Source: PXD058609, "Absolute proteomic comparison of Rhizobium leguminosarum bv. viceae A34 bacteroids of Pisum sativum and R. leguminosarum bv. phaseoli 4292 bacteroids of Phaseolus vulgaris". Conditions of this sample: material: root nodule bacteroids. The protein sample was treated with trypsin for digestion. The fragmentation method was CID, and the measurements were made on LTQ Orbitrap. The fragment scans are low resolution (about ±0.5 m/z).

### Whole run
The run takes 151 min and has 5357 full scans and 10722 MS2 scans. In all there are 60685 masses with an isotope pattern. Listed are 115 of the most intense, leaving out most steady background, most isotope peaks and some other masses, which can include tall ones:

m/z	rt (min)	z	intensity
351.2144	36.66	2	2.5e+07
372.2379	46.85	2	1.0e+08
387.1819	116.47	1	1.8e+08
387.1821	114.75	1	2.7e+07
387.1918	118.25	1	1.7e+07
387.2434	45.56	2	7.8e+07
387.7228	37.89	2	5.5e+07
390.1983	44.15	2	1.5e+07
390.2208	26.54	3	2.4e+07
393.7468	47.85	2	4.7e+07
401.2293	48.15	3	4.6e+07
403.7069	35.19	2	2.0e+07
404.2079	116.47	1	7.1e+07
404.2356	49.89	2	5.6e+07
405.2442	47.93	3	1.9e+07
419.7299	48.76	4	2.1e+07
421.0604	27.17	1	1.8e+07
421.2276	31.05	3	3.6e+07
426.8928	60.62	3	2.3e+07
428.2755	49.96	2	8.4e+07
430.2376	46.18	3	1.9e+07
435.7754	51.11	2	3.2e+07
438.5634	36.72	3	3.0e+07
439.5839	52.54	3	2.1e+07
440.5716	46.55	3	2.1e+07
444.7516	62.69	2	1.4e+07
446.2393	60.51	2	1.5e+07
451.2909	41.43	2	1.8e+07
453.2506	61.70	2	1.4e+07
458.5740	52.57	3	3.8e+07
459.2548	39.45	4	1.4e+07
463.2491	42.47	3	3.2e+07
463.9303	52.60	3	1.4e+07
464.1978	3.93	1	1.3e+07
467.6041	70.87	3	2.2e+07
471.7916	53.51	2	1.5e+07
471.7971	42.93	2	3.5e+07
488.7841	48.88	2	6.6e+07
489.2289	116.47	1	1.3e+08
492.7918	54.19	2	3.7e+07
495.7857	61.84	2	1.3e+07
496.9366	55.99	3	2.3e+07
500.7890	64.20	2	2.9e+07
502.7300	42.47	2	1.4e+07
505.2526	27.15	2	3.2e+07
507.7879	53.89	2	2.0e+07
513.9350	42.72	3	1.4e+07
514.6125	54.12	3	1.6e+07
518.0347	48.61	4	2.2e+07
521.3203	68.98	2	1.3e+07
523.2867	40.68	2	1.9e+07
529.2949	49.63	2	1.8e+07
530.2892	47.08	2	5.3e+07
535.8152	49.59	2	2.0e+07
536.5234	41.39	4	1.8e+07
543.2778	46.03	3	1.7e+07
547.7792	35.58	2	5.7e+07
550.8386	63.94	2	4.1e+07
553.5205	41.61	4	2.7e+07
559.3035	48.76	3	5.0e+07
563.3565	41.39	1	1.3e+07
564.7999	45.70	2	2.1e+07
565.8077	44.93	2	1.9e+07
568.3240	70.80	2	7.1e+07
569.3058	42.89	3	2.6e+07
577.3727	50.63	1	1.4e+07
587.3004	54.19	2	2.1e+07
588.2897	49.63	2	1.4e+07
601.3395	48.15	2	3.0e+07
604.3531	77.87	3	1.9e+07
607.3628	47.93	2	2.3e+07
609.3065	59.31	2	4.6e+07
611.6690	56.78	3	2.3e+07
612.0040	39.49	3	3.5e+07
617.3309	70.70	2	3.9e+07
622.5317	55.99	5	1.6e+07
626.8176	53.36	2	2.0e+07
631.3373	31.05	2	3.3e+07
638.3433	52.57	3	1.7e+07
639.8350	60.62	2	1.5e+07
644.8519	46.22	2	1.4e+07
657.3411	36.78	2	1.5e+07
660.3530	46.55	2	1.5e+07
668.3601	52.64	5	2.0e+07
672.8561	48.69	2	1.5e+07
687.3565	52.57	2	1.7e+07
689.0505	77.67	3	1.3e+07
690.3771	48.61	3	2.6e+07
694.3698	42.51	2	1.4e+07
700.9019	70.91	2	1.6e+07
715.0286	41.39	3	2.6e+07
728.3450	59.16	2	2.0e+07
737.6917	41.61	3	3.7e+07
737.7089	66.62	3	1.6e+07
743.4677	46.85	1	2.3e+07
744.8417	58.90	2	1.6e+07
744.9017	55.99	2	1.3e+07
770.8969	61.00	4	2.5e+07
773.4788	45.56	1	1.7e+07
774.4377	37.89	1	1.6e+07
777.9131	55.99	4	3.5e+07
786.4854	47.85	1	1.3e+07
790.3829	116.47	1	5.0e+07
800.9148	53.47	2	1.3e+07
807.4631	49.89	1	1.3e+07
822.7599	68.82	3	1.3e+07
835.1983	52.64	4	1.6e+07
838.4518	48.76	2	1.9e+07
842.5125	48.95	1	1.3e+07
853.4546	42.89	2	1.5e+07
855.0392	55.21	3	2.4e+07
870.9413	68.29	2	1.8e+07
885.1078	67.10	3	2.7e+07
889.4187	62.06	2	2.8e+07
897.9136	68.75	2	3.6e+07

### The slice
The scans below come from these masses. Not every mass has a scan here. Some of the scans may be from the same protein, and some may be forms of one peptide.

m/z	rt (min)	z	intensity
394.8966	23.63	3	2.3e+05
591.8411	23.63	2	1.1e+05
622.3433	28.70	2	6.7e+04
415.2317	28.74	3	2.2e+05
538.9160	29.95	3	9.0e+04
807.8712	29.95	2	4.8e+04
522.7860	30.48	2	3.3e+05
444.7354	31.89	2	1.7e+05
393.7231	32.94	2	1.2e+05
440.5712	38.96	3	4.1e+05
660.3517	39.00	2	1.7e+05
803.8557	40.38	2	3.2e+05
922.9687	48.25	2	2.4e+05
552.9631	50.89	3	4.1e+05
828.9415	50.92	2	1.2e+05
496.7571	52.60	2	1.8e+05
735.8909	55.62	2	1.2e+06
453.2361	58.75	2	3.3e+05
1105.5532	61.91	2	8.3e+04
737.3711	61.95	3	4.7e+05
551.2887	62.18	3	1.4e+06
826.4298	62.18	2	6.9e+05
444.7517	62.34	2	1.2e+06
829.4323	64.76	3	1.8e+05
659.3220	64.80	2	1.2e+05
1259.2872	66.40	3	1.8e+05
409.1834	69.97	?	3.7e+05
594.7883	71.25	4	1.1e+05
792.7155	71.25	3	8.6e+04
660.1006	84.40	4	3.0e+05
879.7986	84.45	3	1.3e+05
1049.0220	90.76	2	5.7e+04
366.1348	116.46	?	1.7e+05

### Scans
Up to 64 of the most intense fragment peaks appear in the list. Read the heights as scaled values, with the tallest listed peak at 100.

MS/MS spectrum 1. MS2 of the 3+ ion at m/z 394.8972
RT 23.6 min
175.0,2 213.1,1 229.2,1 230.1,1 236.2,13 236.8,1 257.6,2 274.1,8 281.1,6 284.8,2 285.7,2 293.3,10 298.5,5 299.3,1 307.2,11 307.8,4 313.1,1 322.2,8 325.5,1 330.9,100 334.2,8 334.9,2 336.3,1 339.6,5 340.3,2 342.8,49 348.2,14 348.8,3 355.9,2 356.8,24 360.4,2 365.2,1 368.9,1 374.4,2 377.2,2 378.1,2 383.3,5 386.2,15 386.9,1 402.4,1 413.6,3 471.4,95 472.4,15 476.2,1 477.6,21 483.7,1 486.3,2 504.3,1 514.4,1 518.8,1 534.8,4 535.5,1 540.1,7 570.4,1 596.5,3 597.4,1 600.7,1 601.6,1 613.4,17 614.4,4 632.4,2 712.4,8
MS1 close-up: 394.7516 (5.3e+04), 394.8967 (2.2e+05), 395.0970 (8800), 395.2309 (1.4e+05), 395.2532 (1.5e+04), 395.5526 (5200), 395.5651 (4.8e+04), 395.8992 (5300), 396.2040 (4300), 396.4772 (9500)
Identified fragments: 471.4 is y4; 236.2 is y4++; 413.6 is y7++; 477.6 is y8++; 534.8 is y9++; 613.4 is b5; 307.2 is b5++; 712.4 is b6; 356.8 is b6++; 348.2 is b6-H2O++ or b6-NH3++; 472.4 is y4 isotope; 614.4 is b5 isotope
Candidate sequences:
* NDQRVVPARK (0.98)

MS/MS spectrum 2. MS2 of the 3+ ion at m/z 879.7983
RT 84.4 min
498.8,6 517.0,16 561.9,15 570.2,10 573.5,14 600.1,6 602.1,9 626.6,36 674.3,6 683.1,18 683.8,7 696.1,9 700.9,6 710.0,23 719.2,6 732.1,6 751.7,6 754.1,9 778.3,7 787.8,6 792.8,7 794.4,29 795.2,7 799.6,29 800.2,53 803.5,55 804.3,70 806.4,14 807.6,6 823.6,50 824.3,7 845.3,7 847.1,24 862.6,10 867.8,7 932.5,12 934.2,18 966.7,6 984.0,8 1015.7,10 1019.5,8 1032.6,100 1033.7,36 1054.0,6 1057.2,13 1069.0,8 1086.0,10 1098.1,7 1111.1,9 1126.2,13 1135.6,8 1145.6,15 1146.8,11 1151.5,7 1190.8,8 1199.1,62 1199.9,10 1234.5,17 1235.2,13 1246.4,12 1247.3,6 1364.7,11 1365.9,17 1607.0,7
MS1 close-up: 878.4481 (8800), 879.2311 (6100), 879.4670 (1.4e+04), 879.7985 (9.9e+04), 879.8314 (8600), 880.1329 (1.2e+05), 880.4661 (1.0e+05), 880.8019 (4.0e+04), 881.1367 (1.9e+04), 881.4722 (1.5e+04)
Identified fragments: 602.1 is y6; 806.4 is y8; 1032.6 is y10; 517.0 is y10++; 1145.6 is y11; 573.5 is y11++; 1057.2 is y18++; 1086.0 is y19++; 1199.1 is y21++; 799.6 is y21+++; 1234.5 is y22++; 823.6 is y22+++; 847.1 is y23+++; 932.5 is b9; 1364.7 is b12; 683.1 is b12++; 803.5 is b14++; 1054.0 is b19++; 1246.4 is b23++; 794.4 is b14-H2O++; 807.6 is y8 isotope; 1033.7 is y10 isotope; 1146.8 is y11 isotope
Candidate sequences:
* VAAPEGFFIREFKLPEGFAPTADK (0.99)

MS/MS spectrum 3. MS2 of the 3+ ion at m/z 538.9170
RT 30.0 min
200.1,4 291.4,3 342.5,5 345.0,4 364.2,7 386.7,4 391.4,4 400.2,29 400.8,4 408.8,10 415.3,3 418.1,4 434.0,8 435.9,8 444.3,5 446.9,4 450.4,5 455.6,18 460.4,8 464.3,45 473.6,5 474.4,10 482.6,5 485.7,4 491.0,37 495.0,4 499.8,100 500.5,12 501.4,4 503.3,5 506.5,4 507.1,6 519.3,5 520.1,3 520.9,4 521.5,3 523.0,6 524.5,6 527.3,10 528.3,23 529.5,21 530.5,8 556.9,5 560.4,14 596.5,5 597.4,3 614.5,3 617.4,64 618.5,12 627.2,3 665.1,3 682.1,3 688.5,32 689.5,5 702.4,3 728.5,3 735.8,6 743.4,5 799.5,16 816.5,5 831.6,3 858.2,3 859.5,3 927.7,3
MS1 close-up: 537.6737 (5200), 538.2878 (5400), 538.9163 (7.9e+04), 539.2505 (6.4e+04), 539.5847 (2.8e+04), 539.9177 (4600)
Identified fragments: 291.4 is y3; 503.3 is y5; 560.4 is y6; 617.4 is y7; 688.5 is y8; 816.5 is y9; 408.8 is y9++; 444.3 is y10++; 728.5 is b8; 799.5 is b9; 464.3 is b10++; 499.8 is b11++; 528.3 is b12++; 556.9 is b13++; 455.6 is b10-H2O++; 491.0 is b11-H2O++; 400.2 is b9++ or y9-H2O++; 618.5 is y7 isotope; 689.5 is y8 isotope
Candidate sequences:
* GGGGRPDMAQAGGPDGSK (0.99)

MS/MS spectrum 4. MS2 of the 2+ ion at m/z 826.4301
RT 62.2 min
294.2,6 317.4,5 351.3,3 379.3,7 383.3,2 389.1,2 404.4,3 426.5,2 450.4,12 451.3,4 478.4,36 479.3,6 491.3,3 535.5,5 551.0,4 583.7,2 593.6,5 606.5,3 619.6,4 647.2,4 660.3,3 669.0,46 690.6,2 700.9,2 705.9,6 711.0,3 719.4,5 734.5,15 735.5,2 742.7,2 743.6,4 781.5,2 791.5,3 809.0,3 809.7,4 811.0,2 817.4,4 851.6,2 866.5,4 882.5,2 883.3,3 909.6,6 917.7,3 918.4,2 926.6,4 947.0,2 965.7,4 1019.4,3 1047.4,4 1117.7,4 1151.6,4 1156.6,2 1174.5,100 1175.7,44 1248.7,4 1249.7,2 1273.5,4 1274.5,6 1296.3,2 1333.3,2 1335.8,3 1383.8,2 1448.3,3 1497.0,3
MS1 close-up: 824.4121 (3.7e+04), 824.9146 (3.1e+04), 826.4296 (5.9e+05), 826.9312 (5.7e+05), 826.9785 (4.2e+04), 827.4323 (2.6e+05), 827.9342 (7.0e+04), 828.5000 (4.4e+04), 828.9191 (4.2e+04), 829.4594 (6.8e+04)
Identified fragments: 317.4 is y3; 404.4 is y4; 535.5 is y5; 606.5 is y6; 1174.5 is y11; 734.5 is y14++; 379.3 is b4; 478.4 is b5; 690.6 is b7; 917.7 is b9; 1117.7 is b11; 1248.7 is b12; 1335.8 is b13; 351.3 is a4; 450.4 is a5; 479.3 is b5 isotope; 1175.7 is y11 isotope; 1249.7 is b12 isotope
Candidate sequences:
* AIGHVPDNIEAMSLGK (0.99)

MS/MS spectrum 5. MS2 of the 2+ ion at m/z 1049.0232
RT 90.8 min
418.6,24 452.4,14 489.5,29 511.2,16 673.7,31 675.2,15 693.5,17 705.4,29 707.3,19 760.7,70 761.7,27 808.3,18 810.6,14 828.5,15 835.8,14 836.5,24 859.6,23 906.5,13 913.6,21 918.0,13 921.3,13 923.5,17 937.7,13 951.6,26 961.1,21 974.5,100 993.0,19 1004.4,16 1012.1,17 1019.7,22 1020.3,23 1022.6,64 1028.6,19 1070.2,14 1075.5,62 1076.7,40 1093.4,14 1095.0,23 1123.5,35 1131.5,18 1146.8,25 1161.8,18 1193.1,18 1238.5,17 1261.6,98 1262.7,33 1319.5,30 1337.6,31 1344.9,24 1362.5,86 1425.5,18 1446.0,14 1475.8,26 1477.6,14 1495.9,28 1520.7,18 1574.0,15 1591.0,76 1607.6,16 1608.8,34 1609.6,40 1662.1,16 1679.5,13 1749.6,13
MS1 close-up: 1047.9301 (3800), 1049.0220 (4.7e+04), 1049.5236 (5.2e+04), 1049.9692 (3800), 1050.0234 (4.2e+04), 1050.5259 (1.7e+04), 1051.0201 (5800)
Identified fragments: 418.6 is y4; 489.5 is y5; 673.7 is y7; 760.7 is y8; 859.6 is y9; 974.5 is y10; 1075.5 is y11; 1146.8 is y12; 1261.6 is y13; 1362.5 is y14; 1475.8 is y15; 1591.0 is y16; 836.5 is b7; 951.6 is b8; 1022.6 is b9; 1123.5 is b10; 1238.5 is b11; 1337.6 is b12; 1495.9 is b14; 1608.8 is b15; 1574.0 is y16-NH3; 1004.4 is b9-H2O; 1319.5 is b12-H2O; 1477.6 is b14-H2O; 923.5 is a8; 761.7 is y8 isotope; 1076.7 is y11 isotope; 1262.7 is y13 isotope; 1609.6 is b15 isotope
Candidate sequences:
* IMMMDLTDATDVSAIASLAK (0.99)

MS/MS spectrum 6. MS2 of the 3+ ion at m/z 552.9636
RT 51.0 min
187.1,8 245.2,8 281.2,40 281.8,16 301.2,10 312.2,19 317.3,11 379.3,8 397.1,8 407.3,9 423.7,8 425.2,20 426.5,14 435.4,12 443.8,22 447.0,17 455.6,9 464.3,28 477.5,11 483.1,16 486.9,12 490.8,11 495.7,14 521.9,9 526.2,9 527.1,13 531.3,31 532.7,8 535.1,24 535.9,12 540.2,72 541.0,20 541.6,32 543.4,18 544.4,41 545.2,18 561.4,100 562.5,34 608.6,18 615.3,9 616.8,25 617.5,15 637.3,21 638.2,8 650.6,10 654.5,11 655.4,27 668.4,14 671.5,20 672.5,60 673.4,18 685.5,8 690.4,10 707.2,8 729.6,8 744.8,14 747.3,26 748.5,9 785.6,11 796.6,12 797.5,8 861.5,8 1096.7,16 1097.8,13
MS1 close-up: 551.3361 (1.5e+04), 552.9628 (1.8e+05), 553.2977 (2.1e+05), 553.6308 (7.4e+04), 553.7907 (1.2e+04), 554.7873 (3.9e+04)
Identified fragments: 317.3 is y3; 464.3 is y4; 561.4 is y5; 281.2 is y5++; 690.4 is y6; 747.3 is y7; 861.5 is y8; 495.7 is y9++; 616.8 is y11++; 483.1 is y13+++; 312.2 is b3; 425.2 is b4; 668.4 is b6; 796.6 is b7; 1096.7 is b10; 407.3 is b4-H2O; 397.1 is a4; 540.2 is b10-H2O++ or b10-NH3++; 562.5 is y5 isotope; 748.5 is y7 isotope; 797.5 is b7 isotope; 1097.8 is b10 isotope
Candidate sequences:
* (-17.03)-QVTLKDKNGEPFAAR (0.99)

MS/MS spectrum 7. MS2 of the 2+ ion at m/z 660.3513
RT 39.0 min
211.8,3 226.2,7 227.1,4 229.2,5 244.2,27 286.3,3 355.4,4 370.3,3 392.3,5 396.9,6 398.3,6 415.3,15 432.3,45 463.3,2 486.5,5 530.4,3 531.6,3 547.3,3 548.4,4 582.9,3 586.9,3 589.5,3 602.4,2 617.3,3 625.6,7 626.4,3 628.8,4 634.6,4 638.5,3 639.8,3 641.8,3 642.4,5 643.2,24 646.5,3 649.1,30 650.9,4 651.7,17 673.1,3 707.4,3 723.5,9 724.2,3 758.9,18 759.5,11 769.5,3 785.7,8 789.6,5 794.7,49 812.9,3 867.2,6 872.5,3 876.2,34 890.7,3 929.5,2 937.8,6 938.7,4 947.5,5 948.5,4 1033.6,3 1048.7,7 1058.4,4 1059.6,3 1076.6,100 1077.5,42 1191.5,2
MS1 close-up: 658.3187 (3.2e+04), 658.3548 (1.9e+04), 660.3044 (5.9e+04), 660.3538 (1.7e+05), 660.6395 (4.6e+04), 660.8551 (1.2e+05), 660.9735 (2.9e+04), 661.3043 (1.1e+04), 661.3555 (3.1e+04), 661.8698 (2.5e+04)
Identified fragments: 244.2 is y2; 602.4 is y6; 789.6 is b7; 947.5 is b9; 1076.6 is b10; 226.2 is y2-H2O; 642.4 is y7-NH3; 643.2 is b5-H2O; 872.5 is b8-H2O; 929.5 is b9-H2O; 651.7 is prec-H2O++; 948.5 is b9 isotope; 1077.5 is b10 isotope
Candidate sequences:
* IIRYDGATGEPK (0.99)

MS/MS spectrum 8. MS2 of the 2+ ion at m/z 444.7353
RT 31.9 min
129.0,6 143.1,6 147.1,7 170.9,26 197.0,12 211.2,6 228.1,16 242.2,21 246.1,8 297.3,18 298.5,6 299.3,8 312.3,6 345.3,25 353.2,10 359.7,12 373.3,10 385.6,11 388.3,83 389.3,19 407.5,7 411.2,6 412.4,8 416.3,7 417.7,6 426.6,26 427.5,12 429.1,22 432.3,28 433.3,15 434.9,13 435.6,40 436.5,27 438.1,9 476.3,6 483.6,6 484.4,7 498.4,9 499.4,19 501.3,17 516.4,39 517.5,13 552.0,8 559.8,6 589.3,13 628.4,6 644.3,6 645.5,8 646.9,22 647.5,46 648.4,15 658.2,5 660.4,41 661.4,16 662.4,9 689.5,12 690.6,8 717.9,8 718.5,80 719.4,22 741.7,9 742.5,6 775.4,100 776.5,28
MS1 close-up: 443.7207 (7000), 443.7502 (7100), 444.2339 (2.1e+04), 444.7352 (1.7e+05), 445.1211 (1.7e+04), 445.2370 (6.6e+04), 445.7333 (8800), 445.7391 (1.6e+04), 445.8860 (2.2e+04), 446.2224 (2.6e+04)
Identified fragments: 147.1 is y1; 388.3 is y4; 516.4 is y5; 647.5 is y6; 718.5 is y7; 359.7 is y7++; 775.4 is y8; 242.2 is b3; 373.3 is b4; 501.3 is b5; 129.0 is y1-H2O; 484.4 is b5-NH3; 143.1 is a2; 435.6 is prec-H2O++; 389.3 is y4 isotope; 517.5 is y5 isotope; 648.4 is y6 isotope; 719.4 is y7 isotope; 776.5 is y8 isotope
Candidate sequences:
* IGAMQPGSK (0.99)

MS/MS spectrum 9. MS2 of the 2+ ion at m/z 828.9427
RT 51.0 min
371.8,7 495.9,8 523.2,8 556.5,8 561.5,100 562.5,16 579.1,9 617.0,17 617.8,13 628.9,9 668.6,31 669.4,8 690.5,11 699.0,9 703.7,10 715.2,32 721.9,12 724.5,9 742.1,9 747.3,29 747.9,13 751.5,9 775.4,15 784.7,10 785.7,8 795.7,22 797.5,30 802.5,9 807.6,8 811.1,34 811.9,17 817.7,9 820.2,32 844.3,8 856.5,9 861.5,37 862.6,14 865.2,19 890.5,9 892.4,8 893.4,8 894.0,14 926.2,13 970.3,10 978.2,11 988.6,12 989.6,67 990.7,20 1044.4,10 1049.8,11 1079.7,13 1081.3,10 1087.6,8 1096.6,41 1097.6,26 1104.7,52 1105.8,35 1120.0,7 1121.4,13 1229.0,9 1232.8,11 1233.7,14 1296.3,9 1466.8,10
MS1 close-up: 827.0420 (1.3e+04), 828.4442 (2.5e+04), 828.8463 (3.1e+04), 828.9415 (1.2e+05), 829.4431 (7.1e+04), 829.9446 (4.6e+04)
The same neutral mass as scan 6, at another charge and at about the same time. Shared peaks include that scan's b6, b10, y5, y6, y8 and y11++.
Identified fragments: 561.5 is y5; 690.5 is y6; 861.5 is y8; 989.6 is y9; 1104.7 is y10; 1232.8 is y11; 617.0 is y11++; 668.6 is b6; 1096.6 is b10; 742.1 is b14++; 1087.6 is y10-NH3; 1079.7 is b10-NH3; 820.2 is prec-H2O++; 562.5 is y5 isotope; 669.4 is b6 isotope; 862.6 is y8 isotope; 990.7 is y9 isotope; 1097.6 is b10 isotope; 1105.8 is y10 isotope
Candidate sequences:
* (-17.03)-QVTLKDKNGEPFAAR (0.99)

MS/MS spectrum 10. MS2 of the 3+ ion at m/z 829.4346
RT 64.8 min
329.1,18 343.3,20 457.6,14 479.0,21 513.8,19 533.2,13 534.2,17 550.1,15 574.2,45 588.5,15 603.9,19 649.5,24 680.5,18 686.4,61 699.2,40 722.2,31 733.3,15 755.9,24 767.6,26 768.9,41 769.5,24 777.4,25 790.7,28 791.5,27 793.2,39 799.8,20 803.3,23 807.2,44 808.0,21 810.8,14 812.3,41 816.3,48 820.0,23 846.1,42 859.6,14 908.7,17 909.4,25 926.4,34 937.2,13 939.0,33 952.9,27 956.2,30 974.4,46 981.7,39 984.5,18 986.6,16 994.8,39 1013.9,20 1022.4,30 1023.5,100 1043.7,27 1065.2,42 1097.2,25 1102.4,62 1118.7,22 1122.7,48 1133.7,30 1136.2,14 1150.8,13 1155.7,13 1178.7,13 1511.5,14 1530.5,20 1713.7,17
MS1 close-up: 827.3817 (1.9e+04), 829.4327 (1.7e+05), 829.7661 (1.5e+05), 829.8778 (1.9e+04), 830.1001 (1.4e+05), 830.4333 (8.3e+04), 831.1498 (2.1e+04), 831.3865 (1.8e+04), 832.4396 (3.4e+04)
Identified fragments: none made
Candidate sequences: unassigned

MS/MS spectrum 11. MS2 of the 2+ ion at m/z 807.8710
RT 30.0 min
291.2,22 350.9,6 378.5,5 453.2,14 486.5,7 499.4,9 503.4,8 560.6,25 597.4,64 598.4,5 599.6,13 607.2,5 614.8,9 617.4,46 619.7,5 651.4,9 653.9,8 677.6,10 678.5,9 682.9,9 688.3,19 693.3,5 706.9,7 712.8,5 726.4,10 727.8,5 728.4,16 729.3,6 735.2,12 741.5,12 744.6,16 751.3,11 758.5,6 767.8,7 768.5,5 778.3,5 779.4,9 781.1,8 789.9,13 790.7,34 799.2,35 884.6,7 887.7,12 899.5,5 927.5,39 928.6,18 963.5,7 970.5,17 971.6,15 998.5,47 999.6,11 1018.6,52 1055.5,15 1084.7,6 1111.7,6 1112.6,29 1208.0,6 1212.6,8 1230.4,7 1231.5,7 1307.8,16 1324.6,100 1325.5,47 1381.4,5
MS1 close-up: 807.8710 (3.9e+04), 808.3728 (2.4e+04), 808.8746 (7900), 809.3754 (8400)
The same neutral mass as scan 3, in a different charge state and at about the same time. Recurring here: scan 3's b8, y3, y5, y6, y7 and y8.
Identified fragments: 291.2 is y3; 503.4 is y5; 560.6 is y6; 617.4 is y7; 688.3 is y8; 887.7 is y10; 1018.6 is y11; 1230.4 is y13; 751.3 is y16++; 779.4 is y17++; 597.4 is b7; 728.4 is b8; 927.5 is b10; 998.5 is b11; 1055.5 is b12; 1112.6 is b13; 1324.6 is b15; 735.2 is b17++; 1212.6 is y13-H2O; 899.5 is a10; 1084.7 is a13; 799.2 is prec-H2O++; 598.4 is b7 isotope; 729.3 is b8 isotope; 928.6 is b10 isotope; 999.6 is b11 isotope; 1325.5 is b15 isotope
Candidate sequences:
* GGGGRPDMAQAGGPDGSK (0.99)

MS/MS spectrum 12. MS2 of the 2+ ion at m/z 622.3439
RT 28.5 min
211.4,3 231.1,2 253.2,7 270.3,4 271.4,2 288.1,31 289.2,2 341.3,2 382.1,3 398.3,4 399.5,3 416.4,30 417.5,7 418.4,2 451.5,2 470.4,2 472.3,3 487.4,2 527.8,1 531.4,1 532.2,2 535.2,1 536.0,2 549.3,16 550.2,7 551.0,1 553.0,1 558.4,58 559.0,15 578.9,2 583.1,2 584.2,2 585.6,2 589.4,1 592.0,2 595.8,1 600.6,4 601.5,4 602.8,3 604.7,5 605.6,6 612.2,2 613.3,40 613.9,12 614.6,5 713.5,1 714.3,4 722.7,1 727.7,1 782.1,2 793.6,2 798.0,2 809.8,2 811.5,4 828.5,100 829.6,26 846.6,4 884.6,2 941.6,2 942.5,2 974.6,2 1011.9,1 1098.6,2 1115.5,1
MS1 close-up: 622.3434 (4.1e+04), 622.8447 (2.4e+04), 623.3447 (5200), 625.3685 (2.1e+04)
Identified fragments: 416.4 is y3; 974.6 is y8; 270.3 is b2; 584.2 is b5; 828.5 is b7; 549.3 is b9++; 398.3 is y3-H2O; 253.2 is b2-NH3; 811.5 is b7-NH3; 613.3 is prec-H2O++; 417.5 is y3 isotope; 829.6 is b7 isotope
Candidate sequences:
* LRAENEDLRK (0.90)

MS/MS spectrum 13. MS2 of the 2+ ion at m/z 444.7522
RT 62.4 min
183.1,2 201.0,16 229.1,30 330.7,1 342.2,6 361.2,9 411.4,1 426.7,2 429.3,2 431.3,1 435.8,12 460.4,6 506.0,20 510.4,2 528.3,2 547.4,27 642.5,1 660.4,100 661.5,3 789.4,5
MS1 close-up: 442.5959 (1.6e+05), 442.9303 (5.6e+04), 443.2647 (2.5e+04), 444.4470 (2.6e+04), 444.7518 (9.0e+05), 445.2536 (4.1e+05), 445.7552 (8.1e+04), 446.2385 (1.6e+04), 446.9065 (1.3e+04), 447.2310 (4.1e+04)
Identified fragments: 361.2 is y2; 460.4 is y3; 547.4 is y4; 660.4 is y5; 789.4 is y6; 229.1 is b2; 342.2 is b3; 429.3 is b4; 528.3 is b5; 411.4 is b4-H2O; 201.0 is a2; 435.8 is prec-H2O++; 661.5 is y5 isotope
Candidate sequences:
* VELSVWR (0.99)

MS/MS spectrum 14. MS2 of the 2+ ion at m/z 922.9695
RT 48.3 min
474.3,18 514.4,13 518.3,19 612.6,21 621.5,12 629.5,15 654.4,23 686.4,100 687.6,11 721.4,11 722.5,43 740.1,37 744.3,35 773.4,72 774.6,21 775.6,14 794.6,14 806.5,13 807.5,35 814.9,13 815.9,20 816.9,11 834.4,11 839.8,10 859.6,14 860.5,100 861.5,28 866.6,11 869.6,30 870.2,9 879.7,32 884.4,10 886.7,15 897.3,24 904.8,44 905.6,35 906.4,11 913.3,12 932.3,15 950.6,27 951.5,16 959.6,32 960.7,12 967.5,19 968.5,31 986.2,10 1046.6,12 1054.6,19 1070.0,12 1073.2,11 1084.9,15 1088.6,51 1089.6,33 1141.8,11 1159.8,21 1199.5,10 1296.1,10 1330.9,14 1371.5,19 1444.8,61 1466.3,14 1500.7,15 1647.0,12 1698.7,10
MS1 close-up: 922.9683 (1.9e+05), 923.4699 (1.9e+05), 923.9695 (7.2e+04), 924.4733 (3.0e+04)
Identified fragments: 474.3 is y4; 686.4 is y6; 773.4 is y7; 860.5 is y8; 959.6 is y9; 1088.6 is y10; 1444.8 is y13; 815.9 is y15++; 866.6 is y16++; 629.5 is b6; 1500.7 is b14; 967.5 is b9-H2O; 1054.6 is b10-H2O; 687.6 is y6 isotope; 774.6 is y7 isotope; 861.5 is y8 isotope; 960.7 is y9 isotope; 1089.6 is y10 isotope
Candidate sequences:
* ITSVNNQEVSSPDEVVK (0.99)

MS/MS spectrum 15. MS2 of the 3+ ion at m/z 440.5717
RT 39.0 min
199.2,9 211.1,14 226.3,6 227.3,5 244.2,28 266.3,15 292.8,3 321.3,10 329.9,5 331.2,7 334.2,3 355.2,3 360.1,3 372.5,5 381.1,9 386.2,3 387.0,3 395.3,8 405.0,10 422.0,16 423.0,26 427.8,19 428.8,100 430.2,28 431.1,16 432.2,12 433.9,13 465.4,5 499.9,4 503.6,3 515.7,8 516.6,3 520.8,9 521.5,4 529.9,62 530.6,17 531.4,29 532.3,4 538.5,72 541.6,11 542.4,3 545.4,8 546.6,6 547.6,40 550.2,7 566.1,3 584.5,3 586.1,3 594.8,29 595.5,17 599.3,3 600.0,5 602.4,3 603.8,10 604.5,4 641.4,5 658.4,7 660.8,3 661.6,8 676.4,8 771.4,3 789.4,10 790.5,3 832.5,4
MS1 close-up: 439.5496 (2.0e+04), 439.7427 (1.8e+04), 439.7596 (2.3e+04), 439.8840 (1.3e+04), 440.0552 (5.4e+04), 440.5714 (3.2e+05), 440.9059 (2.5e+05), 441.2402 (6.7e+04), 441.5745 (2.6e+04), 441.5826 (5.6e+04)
Same neutral mass as scan 7, at another charge and at about the same time. Shared peaks include that scan's b7, y2 and y6.
Identified fragments: 244.2 is y2; 430.2 is y4; 531.4 is y5; 266.3 is y5++; 602.4 is y6; 547.6 is y10++; 603.8 is y11++; 661.6 is b5; 789.4 is b7; 395.3 is b7++; 321.3 is y7-H2O++; 594.8 is y11-H2O++; 529.9 is b10-H2O++; 199.2 is a2; 538.5 is y10-H2O++ or b10++; 532.3 is y5 isotope; 790.5 is b7 isotope
Candidate sequences:
* IIRYDGATGEPK (0.99)

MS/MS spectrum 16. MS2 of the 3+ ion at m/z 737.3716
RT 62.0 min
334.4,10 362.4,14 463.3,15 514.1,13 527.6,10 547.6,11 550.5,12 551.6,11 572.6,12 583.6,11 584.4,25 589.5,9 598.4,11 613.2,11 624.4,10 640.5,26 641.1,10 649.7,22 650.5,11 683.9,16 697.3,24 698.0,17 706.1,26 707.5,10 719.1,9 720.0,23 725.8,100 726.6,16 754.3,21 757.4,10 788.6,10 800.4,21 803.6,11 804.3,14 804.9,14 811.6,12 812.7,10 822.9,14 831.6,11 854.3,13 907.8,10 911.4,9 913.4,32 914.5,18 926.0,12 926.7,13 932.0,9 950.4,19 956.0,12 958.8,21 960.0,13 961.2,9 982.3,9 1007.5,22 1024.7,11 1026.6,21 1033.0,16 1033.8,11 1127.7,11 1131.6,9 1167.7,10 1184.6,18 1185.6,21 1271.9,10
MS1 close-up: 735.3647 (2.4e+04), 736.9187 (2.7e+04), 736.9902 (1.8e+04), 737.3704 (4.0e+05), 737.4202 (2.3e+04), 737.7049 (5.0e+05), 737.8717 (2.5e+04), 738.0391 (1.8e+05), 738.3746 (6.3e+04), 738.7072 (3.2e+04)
Identified fragments: 463.3 is y4; 697.3 is y6; 1184.6 is y11; 706.1 is y13++; 800.4 is b8; 913.4 is b9; 1026.6 is b10; 514.1 is b10++; 757.4 is b15++; 1033.0 is b20++; 914.5 is b9 isotope
Candidate sequences:
* AKDGTDVLILGSDNNFSTSQK (0.99)

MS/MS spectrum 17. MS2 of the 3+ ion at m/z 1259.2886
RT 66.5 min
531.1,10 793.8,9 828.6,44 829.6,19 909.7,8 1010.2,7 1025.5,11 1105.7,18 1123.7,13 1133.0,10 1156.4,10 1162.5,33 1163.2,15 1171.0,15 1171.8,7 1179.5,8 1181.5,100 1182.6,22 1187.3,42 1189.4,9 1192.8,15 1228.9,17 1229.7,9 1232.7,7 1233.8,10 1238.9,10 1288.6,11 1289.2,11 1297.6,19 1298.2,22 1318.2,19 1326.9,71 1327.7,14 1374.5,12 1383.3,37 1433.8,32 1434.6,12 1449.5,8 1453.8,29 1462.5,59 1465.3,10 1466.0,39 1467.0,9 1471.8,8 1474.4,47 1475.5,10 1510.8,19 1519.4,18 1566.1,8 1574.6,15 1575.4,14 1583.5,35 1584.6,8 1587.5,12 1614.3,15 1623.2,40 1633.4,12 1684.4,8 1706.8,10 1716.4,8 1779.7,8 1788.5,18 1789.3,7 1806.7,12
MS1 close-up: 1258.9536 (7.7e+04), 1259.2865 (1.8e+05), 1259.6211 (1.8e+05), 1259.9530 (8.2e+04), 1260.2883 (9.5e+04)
Identified fragments: 531.1 is y5; 828.6 is y8; 1181.5 is y11; 1510.8 is y14; 1171.0 is y22++; 1228.9 is y23++; 1326.9 is y25++; 1383.3 is y26++; 1433.8 is y27++; 1462.5 is y28++; 1583.5 is y30++; 1788.5 is y34++; 909.7 is b9; 1123.7 is b11; 1133.0 is b22++; 1233.8 is b24++; 1297.6 is b25++; 1474.4 is b28++; 1587.5 is b30++; 1623.2 is b31++; 1706.8 is b33++; 1374.5 is y26-H2O++; 1779.7 is y34-H2O++; 1105.7 is b11-H2O; 1465.3 is b28-H2O++; 1192.8 is a12 or y34+++; 829.6 is y8 isotope; 1182.6 is y11 isotope
Candidate sequences:
* AQPLTVELGTLPVDQKDASADDNSQPQQPEAPASEK picked at isotope +1 (0.80)

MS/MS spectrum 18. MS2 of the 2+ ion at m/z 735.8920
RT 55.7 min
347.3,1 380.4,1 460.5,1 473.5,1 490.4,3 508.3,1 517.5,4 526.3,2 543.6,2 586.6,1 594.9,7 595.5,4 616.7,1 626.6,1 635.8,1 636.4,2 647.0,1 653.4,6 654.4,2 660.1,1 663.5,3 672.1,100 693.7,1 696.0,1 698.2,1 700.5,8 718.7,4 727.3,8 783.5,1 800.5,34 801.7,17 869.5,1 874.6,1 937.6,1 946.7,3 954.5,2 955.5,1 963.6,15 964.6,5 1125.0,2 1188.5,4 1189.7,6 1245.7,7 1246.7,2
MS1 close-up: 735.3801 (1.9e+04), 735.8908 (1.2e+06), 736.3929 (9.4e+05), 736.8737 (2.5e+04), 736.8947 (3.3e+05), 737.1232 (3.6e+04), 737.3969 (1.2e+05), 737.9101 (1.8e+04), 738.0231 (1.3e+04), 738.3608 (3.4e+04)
Identified fragments: 517.5 is y5; 800.5 is y8; 963.6 is y9; 1188.5 is y11; 594.9 is y11++; 1245.7 is y12; 672.1 is y13++; 700.5 is y14++; 954.5 is b10; 946.7 is y9-NH3; 490.4 is b6-H2O; 653.4 is b7-H2O; 801.7 is y8 isotope; 955.5 is b10 isotope; 964.6 is y9 isotope; 1246.7 is y12 isotope
Candidate sequences:
* AGPGPQYPSVGLATR (0.99)

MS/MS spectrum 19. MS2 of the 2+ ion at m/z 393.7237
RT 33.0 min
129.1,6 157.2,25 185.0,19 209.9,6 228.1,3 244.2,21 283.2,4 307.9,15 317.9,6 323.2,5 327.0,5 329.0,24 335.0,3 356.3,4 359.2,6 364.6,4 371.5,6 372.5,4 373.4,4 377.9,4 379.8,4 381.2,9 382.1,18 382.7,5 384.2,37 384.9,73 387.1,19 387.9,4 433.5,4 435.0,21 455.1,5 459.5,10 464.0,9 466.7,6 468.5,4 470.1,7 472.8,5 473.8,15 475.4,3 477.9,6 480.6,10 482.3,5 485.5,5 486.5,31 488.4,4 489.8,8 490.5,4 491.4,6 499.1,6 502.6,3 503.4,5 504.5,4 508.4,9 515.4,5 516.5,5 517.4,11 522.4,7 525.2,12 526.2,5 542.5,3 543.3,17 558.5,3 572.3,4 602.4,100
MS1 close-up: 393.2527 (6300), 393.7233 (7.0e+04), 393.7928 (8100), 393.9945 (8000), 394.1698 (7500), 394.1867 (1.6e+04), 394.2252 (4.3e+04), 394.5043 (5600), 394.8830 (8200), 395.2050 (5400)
Identified fragments: 359.2 is y3; 602.4 is y6; 185.0 is b2; 329.0 is b4; 543.3 is b6; 525.2 is b6-H2O; 157.2 is a2; 244.2 is y2 or a3; 384.9 is prec-H2O++; 526.2 is b6-H2O isotope
Candidate sequences:
* AISGVDPK (0.95)

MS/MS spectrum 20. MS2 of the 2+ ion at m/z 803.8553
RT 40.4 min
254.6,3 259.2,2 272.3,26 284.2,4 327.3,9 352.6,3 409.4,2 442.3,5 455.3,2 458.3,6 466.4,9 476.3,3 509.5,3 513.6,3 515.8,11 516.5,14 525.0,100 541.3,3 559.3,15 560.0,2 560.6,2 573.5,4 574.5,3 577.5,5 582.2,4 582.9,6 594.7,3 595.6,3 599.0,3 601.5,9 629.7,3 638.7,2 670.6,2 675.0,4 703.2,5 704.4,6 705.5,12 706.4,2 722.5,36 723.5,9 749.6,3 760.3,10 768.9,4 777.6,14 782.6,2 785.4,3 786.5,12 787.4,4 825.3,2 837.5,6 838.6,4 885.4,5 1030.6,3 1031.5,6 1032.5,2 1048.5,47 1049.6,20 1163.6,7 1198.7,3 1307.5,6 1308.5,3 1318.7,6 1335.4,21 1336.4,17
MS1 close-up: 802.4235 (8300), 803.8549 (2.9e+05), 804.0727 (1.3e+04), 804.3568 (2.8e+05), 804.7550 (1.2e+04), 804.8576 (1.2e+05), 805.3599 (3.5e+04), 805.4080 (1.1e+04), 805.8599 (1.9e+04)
Identified fragments: 272.3 is y2; 409.4 is y3; 466.4 is y4; 722.5 is y6; 837.5 is y7; 476.3 is y8++; 1048.5 is y9; 525.0 is y9++; 1163.6 is y10; 675.0 is y12++; 259.2 is b2; 559.3 is b5; 885.4 is b8; 1198.7 is b11; 704.4 is y6-H2O; 705.5 is y6-NH3; 1030.6 is y9-H2O; 1031.5 is y9-NH3; 515.8 is y9-H2O++; 541.3 is b5-H2O; 1318.7 is b12-NH3; 706.4 is y6-NH3 isotope; 723.5 is y6 isotope; 1032.5 is y9-NH3 isotope; 1049.6 is y9 isotope
Candidate sequences:
* (-17.03)-QFGQDPNDQQGHPR (0.99)

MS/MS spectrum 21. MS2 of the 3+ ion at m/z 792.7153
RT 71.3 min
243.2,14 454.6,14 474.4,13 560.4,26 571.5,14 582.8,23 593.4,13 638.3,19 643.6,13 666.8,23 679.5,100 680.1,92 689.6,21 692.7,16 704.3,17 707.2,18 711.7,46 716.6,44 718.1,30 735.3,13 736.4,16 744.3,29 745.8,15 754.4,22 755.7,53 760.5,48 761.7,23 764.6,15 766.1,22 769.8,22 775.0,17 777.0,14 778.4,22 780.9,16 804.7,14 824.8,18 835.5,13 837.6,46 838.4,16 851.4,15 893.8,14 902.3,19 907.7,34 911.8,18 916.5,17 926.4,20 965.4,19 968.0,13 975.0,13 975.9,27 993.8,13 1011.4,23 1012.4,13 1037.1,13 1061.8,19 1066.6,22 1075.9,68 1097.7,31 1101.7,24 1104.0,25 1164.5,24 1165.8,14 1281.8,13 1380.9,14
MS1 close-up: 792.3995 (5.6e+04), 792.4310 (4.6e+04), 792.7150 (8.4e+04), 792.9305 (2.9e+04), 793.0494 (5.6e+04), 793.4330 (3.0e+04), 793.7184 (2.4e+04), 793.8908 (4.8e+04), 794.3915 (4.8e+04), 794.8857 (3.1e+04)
Identified fragments: 560.4 is y5; 689.6 is y6; 760.5 is y7; 907.7 is y8; 1164.5 is y10; 582.8 is y10++; 704.3 is y13++; 837.6 is y15++; 902.3 is y16++; 975.9 is y17++; 1011.4 is y18++; 1075.9 is y19++; 1097.7 is b10; 1037.1 is b19++; 1101.7 is b20++; 835.5 is b15-H2O++; 761.7 is y7 isotope
Candidate sequences:
* ILEAFEHEGADAWFAEGAKER (0.99)

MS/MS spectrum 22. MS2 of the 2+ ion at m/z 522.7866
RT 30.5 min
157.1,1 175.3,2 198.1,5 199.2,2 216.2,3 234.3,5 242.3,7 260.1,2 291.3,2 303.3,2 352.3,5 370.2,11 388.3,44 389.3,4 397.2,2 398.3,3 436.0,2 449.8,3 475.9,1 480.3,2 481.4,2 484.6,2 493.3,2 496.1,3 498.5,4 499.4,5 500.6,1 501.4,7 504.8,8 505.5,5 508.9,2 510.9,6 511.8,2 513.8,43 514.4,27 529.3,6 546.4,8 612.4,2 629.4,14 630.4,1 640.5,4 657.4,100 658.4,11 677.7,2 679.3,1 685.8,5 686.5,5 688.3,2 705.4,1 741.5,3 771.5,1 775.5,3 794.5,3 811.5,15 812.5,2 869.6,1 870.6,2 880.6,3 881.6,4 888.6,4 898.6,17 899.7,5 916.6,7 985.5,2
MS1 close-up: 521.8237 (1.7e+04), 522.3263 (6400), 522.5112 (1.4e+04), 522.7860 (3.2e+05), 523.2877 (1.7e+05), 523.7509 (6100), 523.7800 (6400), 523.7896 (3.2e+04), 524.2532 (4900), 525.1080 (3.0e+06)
Relative to scan 8, this peptide measures about 156.10 Da heavier. Recurring here: scan 8's y4 and y8. Moved by the same mass: that scan's b3 to 398.3 (b4 here), b4 to 529.3 (b5 here), b5 to 657.4 (b6 here).
Identified fragments: 234.3 is y2; 291.3 is y3; 388.3 is y4; 775.5 is y8; 888.6 is y9; 398.3 is b4; 529.3 is b5; 657.4 is b6; 811.5 is b8; 898.6 is b9; 216.2 is y2-H2O; 499.4 is y5-NH3; 794.5 is b8-NH3; 880.6 is b9-H2O; 242.3 is a2; 501.4 is a5; 370.2 is a4 or y4-H2O; 629.4 is y6-H2O or a6; 513.8 is prec-H2O++; 389.3 is y4 isotope; 658.4 is b6 isotope; 812.5 is b8 isotope; 899.7 is b9 isotope
Candidate sequences:
* RIGAMQPGSK (0.99)

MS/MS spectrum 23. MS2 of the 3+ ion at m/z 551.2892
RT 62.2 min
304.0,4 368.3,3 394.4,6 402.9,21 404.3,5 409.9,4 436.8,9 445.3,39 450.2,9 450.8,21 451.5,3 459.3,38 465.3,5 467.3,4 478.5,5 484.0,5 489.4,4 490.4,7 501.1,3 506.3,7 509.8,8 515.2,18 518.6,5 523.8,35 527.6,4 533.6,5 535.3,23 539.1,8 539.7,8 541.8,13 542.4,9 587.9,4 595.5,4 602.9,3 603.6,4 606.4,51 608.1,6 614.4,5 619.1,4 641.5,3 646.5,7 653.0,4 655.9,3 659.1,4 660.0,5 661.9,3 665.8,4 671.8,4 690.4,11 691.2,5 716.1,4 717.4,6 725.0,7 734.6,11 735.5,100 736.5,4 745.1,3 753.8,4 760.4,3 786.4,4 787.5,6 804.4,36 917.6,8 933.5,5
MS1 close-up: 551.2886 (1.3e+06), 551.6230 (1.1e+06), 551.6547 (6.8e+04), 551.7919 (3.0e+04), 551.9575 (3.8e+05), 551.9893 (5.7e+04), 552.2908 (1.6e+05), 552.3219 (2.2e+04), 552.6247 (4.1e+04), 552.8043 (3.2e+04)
Same neutral mass as scan 4, at another charge and at about the same time. Shared peaks include that scan's b7, b9, y4, y5, y6 and y14++.
Identified fragments: 404.3 is y4; 535.3 is y5; 606.4 is y6; 735.5 is y7; 587.9 is y11++; 734.6 is y14++; 690.4 is b7; 804.4 is b8; 402.9 is b8++; 917.6 is b9; 459.3 is b9++; 523.8 is b10++; 717.4 is y7-H2O; 736.5 is y7 isotope
Candidate sequences:
* AIGHVPDNIEAMSLGK (0.99)

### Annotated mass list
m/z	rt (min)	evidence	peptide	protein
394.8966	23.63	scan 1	NDQRVVPARK	Esterase-like activity of phytase family protein (A0A6P0D7R1)
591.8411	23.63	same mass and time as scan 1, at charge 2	NDQRVVPARK	Esterase-like activity of phytase family protein (A0A6P0D7R1)
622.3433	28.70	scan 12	LRAENEDLRK	Transcriptional regulator (A0A7X0DYW9)
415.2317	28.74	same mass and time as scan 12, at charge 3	LRAENEDLRK	Transcriptional regulator (A0A7X0DYW9)
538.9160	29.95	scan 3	GGGGRPDMAQAGGPDGSK	alaS
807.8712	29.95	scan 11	GGGGRPDMAQAGGPDGSK	alaS
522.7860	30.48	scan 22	RIGAMQPGSK	Probable periplasmic serine endoprotease DegP-like (A0A2Z4YLD6)
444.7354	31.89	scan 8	IGAMQPGSK	Probable periplasmic serine endoprotease DegP-like (A0A2Z4YLD6)
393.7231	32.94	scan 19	AISGVDPK	alaS
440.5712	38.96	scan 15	IIRYDGATGEPK	Esterase-like activity of phytase family protein (A0A6P0D7R1)
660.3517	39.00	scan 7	IIRYDGATGEPK	Esterase-like activity of phytase family protein (A0A6P0D7R1)
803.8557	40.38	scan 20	(-17.03)-QFGQDPNDQQGHPR	Probable periplasmic serine endoprotease DegP-like (A0A2Z4YLD6)
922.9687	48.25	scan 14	ITSVNNQEVSSPDEVVK	Probable periplasmic serine endoprotease DegP-like (A0A2Z4YLD6)
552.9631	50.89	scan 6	(-17.03)-QVTLKDKNGEPFAAR	Esterase-like activity of phytase family protein (A0A6P0D7R1)
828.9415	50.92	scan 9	(-17.03)-QVTLKDKNGEPFAAR	Esterase-like activity of phytase family protein (A0A6P0D7R1)
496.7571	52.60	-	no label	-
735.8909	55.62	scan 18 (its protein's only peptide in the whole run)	AGPGPQYPSVGLATR	SH3b domain-containing protein (A0A154IAU0) (rests on one peptide)
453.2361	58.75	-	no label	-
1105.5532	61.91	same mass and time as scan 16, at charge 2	AKDGTDVLILGSDNNFSTSQK	Esterase-like activity of phytase family protein (A0A6P0D7R1)
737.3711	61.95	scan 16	AKDGTDVLILGSDNNFSTSQK	Esterase-like activity of phytase family protein (A0A6P0D7R1)
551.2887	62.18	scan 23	AIGHVPDNIEAMSLGK	Esterase-like activity of phytase family protein (A0A6P0D7R1)
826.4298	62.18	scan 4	AIGHVPDNIEAMSLGK	Esterase-like activity of phytase family protein (A0A6P0D7R1)
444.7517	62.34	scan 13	VELSVWR	Probable periplasmic serine endoprotease DegP-like (A0A2Z4YLD6)
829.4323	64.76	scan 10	no label	-
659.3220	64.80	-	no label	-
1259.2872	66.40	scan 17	AQPLTVELGTLPVDQKDASADDNSQPQQPEAPASEK picked at isotope +1 (uncertain)	Probable periplasmic serine endoprotease DegP-like (A0A2Z4YLD6), if the peptide is right
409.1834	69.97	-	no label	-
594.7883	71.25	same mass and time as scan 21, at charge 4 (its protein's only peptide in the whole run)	ILEAFEHEGADAWFAEGAKER	ileS (rests on one peptide)
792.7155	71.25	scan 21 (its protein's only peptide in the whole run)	ILEAFEHEGADAWFAEGAKER	ileS (rests on one peptide)
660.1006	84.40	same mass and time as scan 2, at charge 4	VAAPEGFFIREFKLPEGFAPTADK	Esterase-like activity of phytase family protein (A0A6P0D7R1)
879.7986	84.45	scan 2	VAAPEGFFIREFKLPEGFAPTADK	Esterase-like activity of phytase family protein (A0A6P0D7R1)
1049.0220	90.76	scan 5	IMMMDLTDATDVSAIASLAK	Esterase-like activity of phytase family protein (A0A6P0D7R1)
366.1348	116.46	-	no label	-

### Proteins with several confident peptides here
- Scans 1, 2, 4, 5, 6, 7, 9, 15, 16 and 23: 7 peptides of Esterase-like activity of phytase family protein (GUK36_05500, A0A6P0D7R1). These scans cover residues 111-125, 157-180, 226-237, 290-319 and 327-363 of its 377 residues.
- Scans 3, 11 and 19: 2 peptides of Alanine--tRNA ligase (alaS, A0A154ID90). These scans cover residues 786-793 and 853-870 of its 884 residues.
- Scans 8, 13, 14, 20 and 22: 5 peptides of Probable periplasmic serine endoprotease DegP-like (DLJ82_4473, A0A2Z4YLD6). These scans cover residues 109-122, 386-402 and 481-497 of its 531 residues. Scan 17 may belong here too.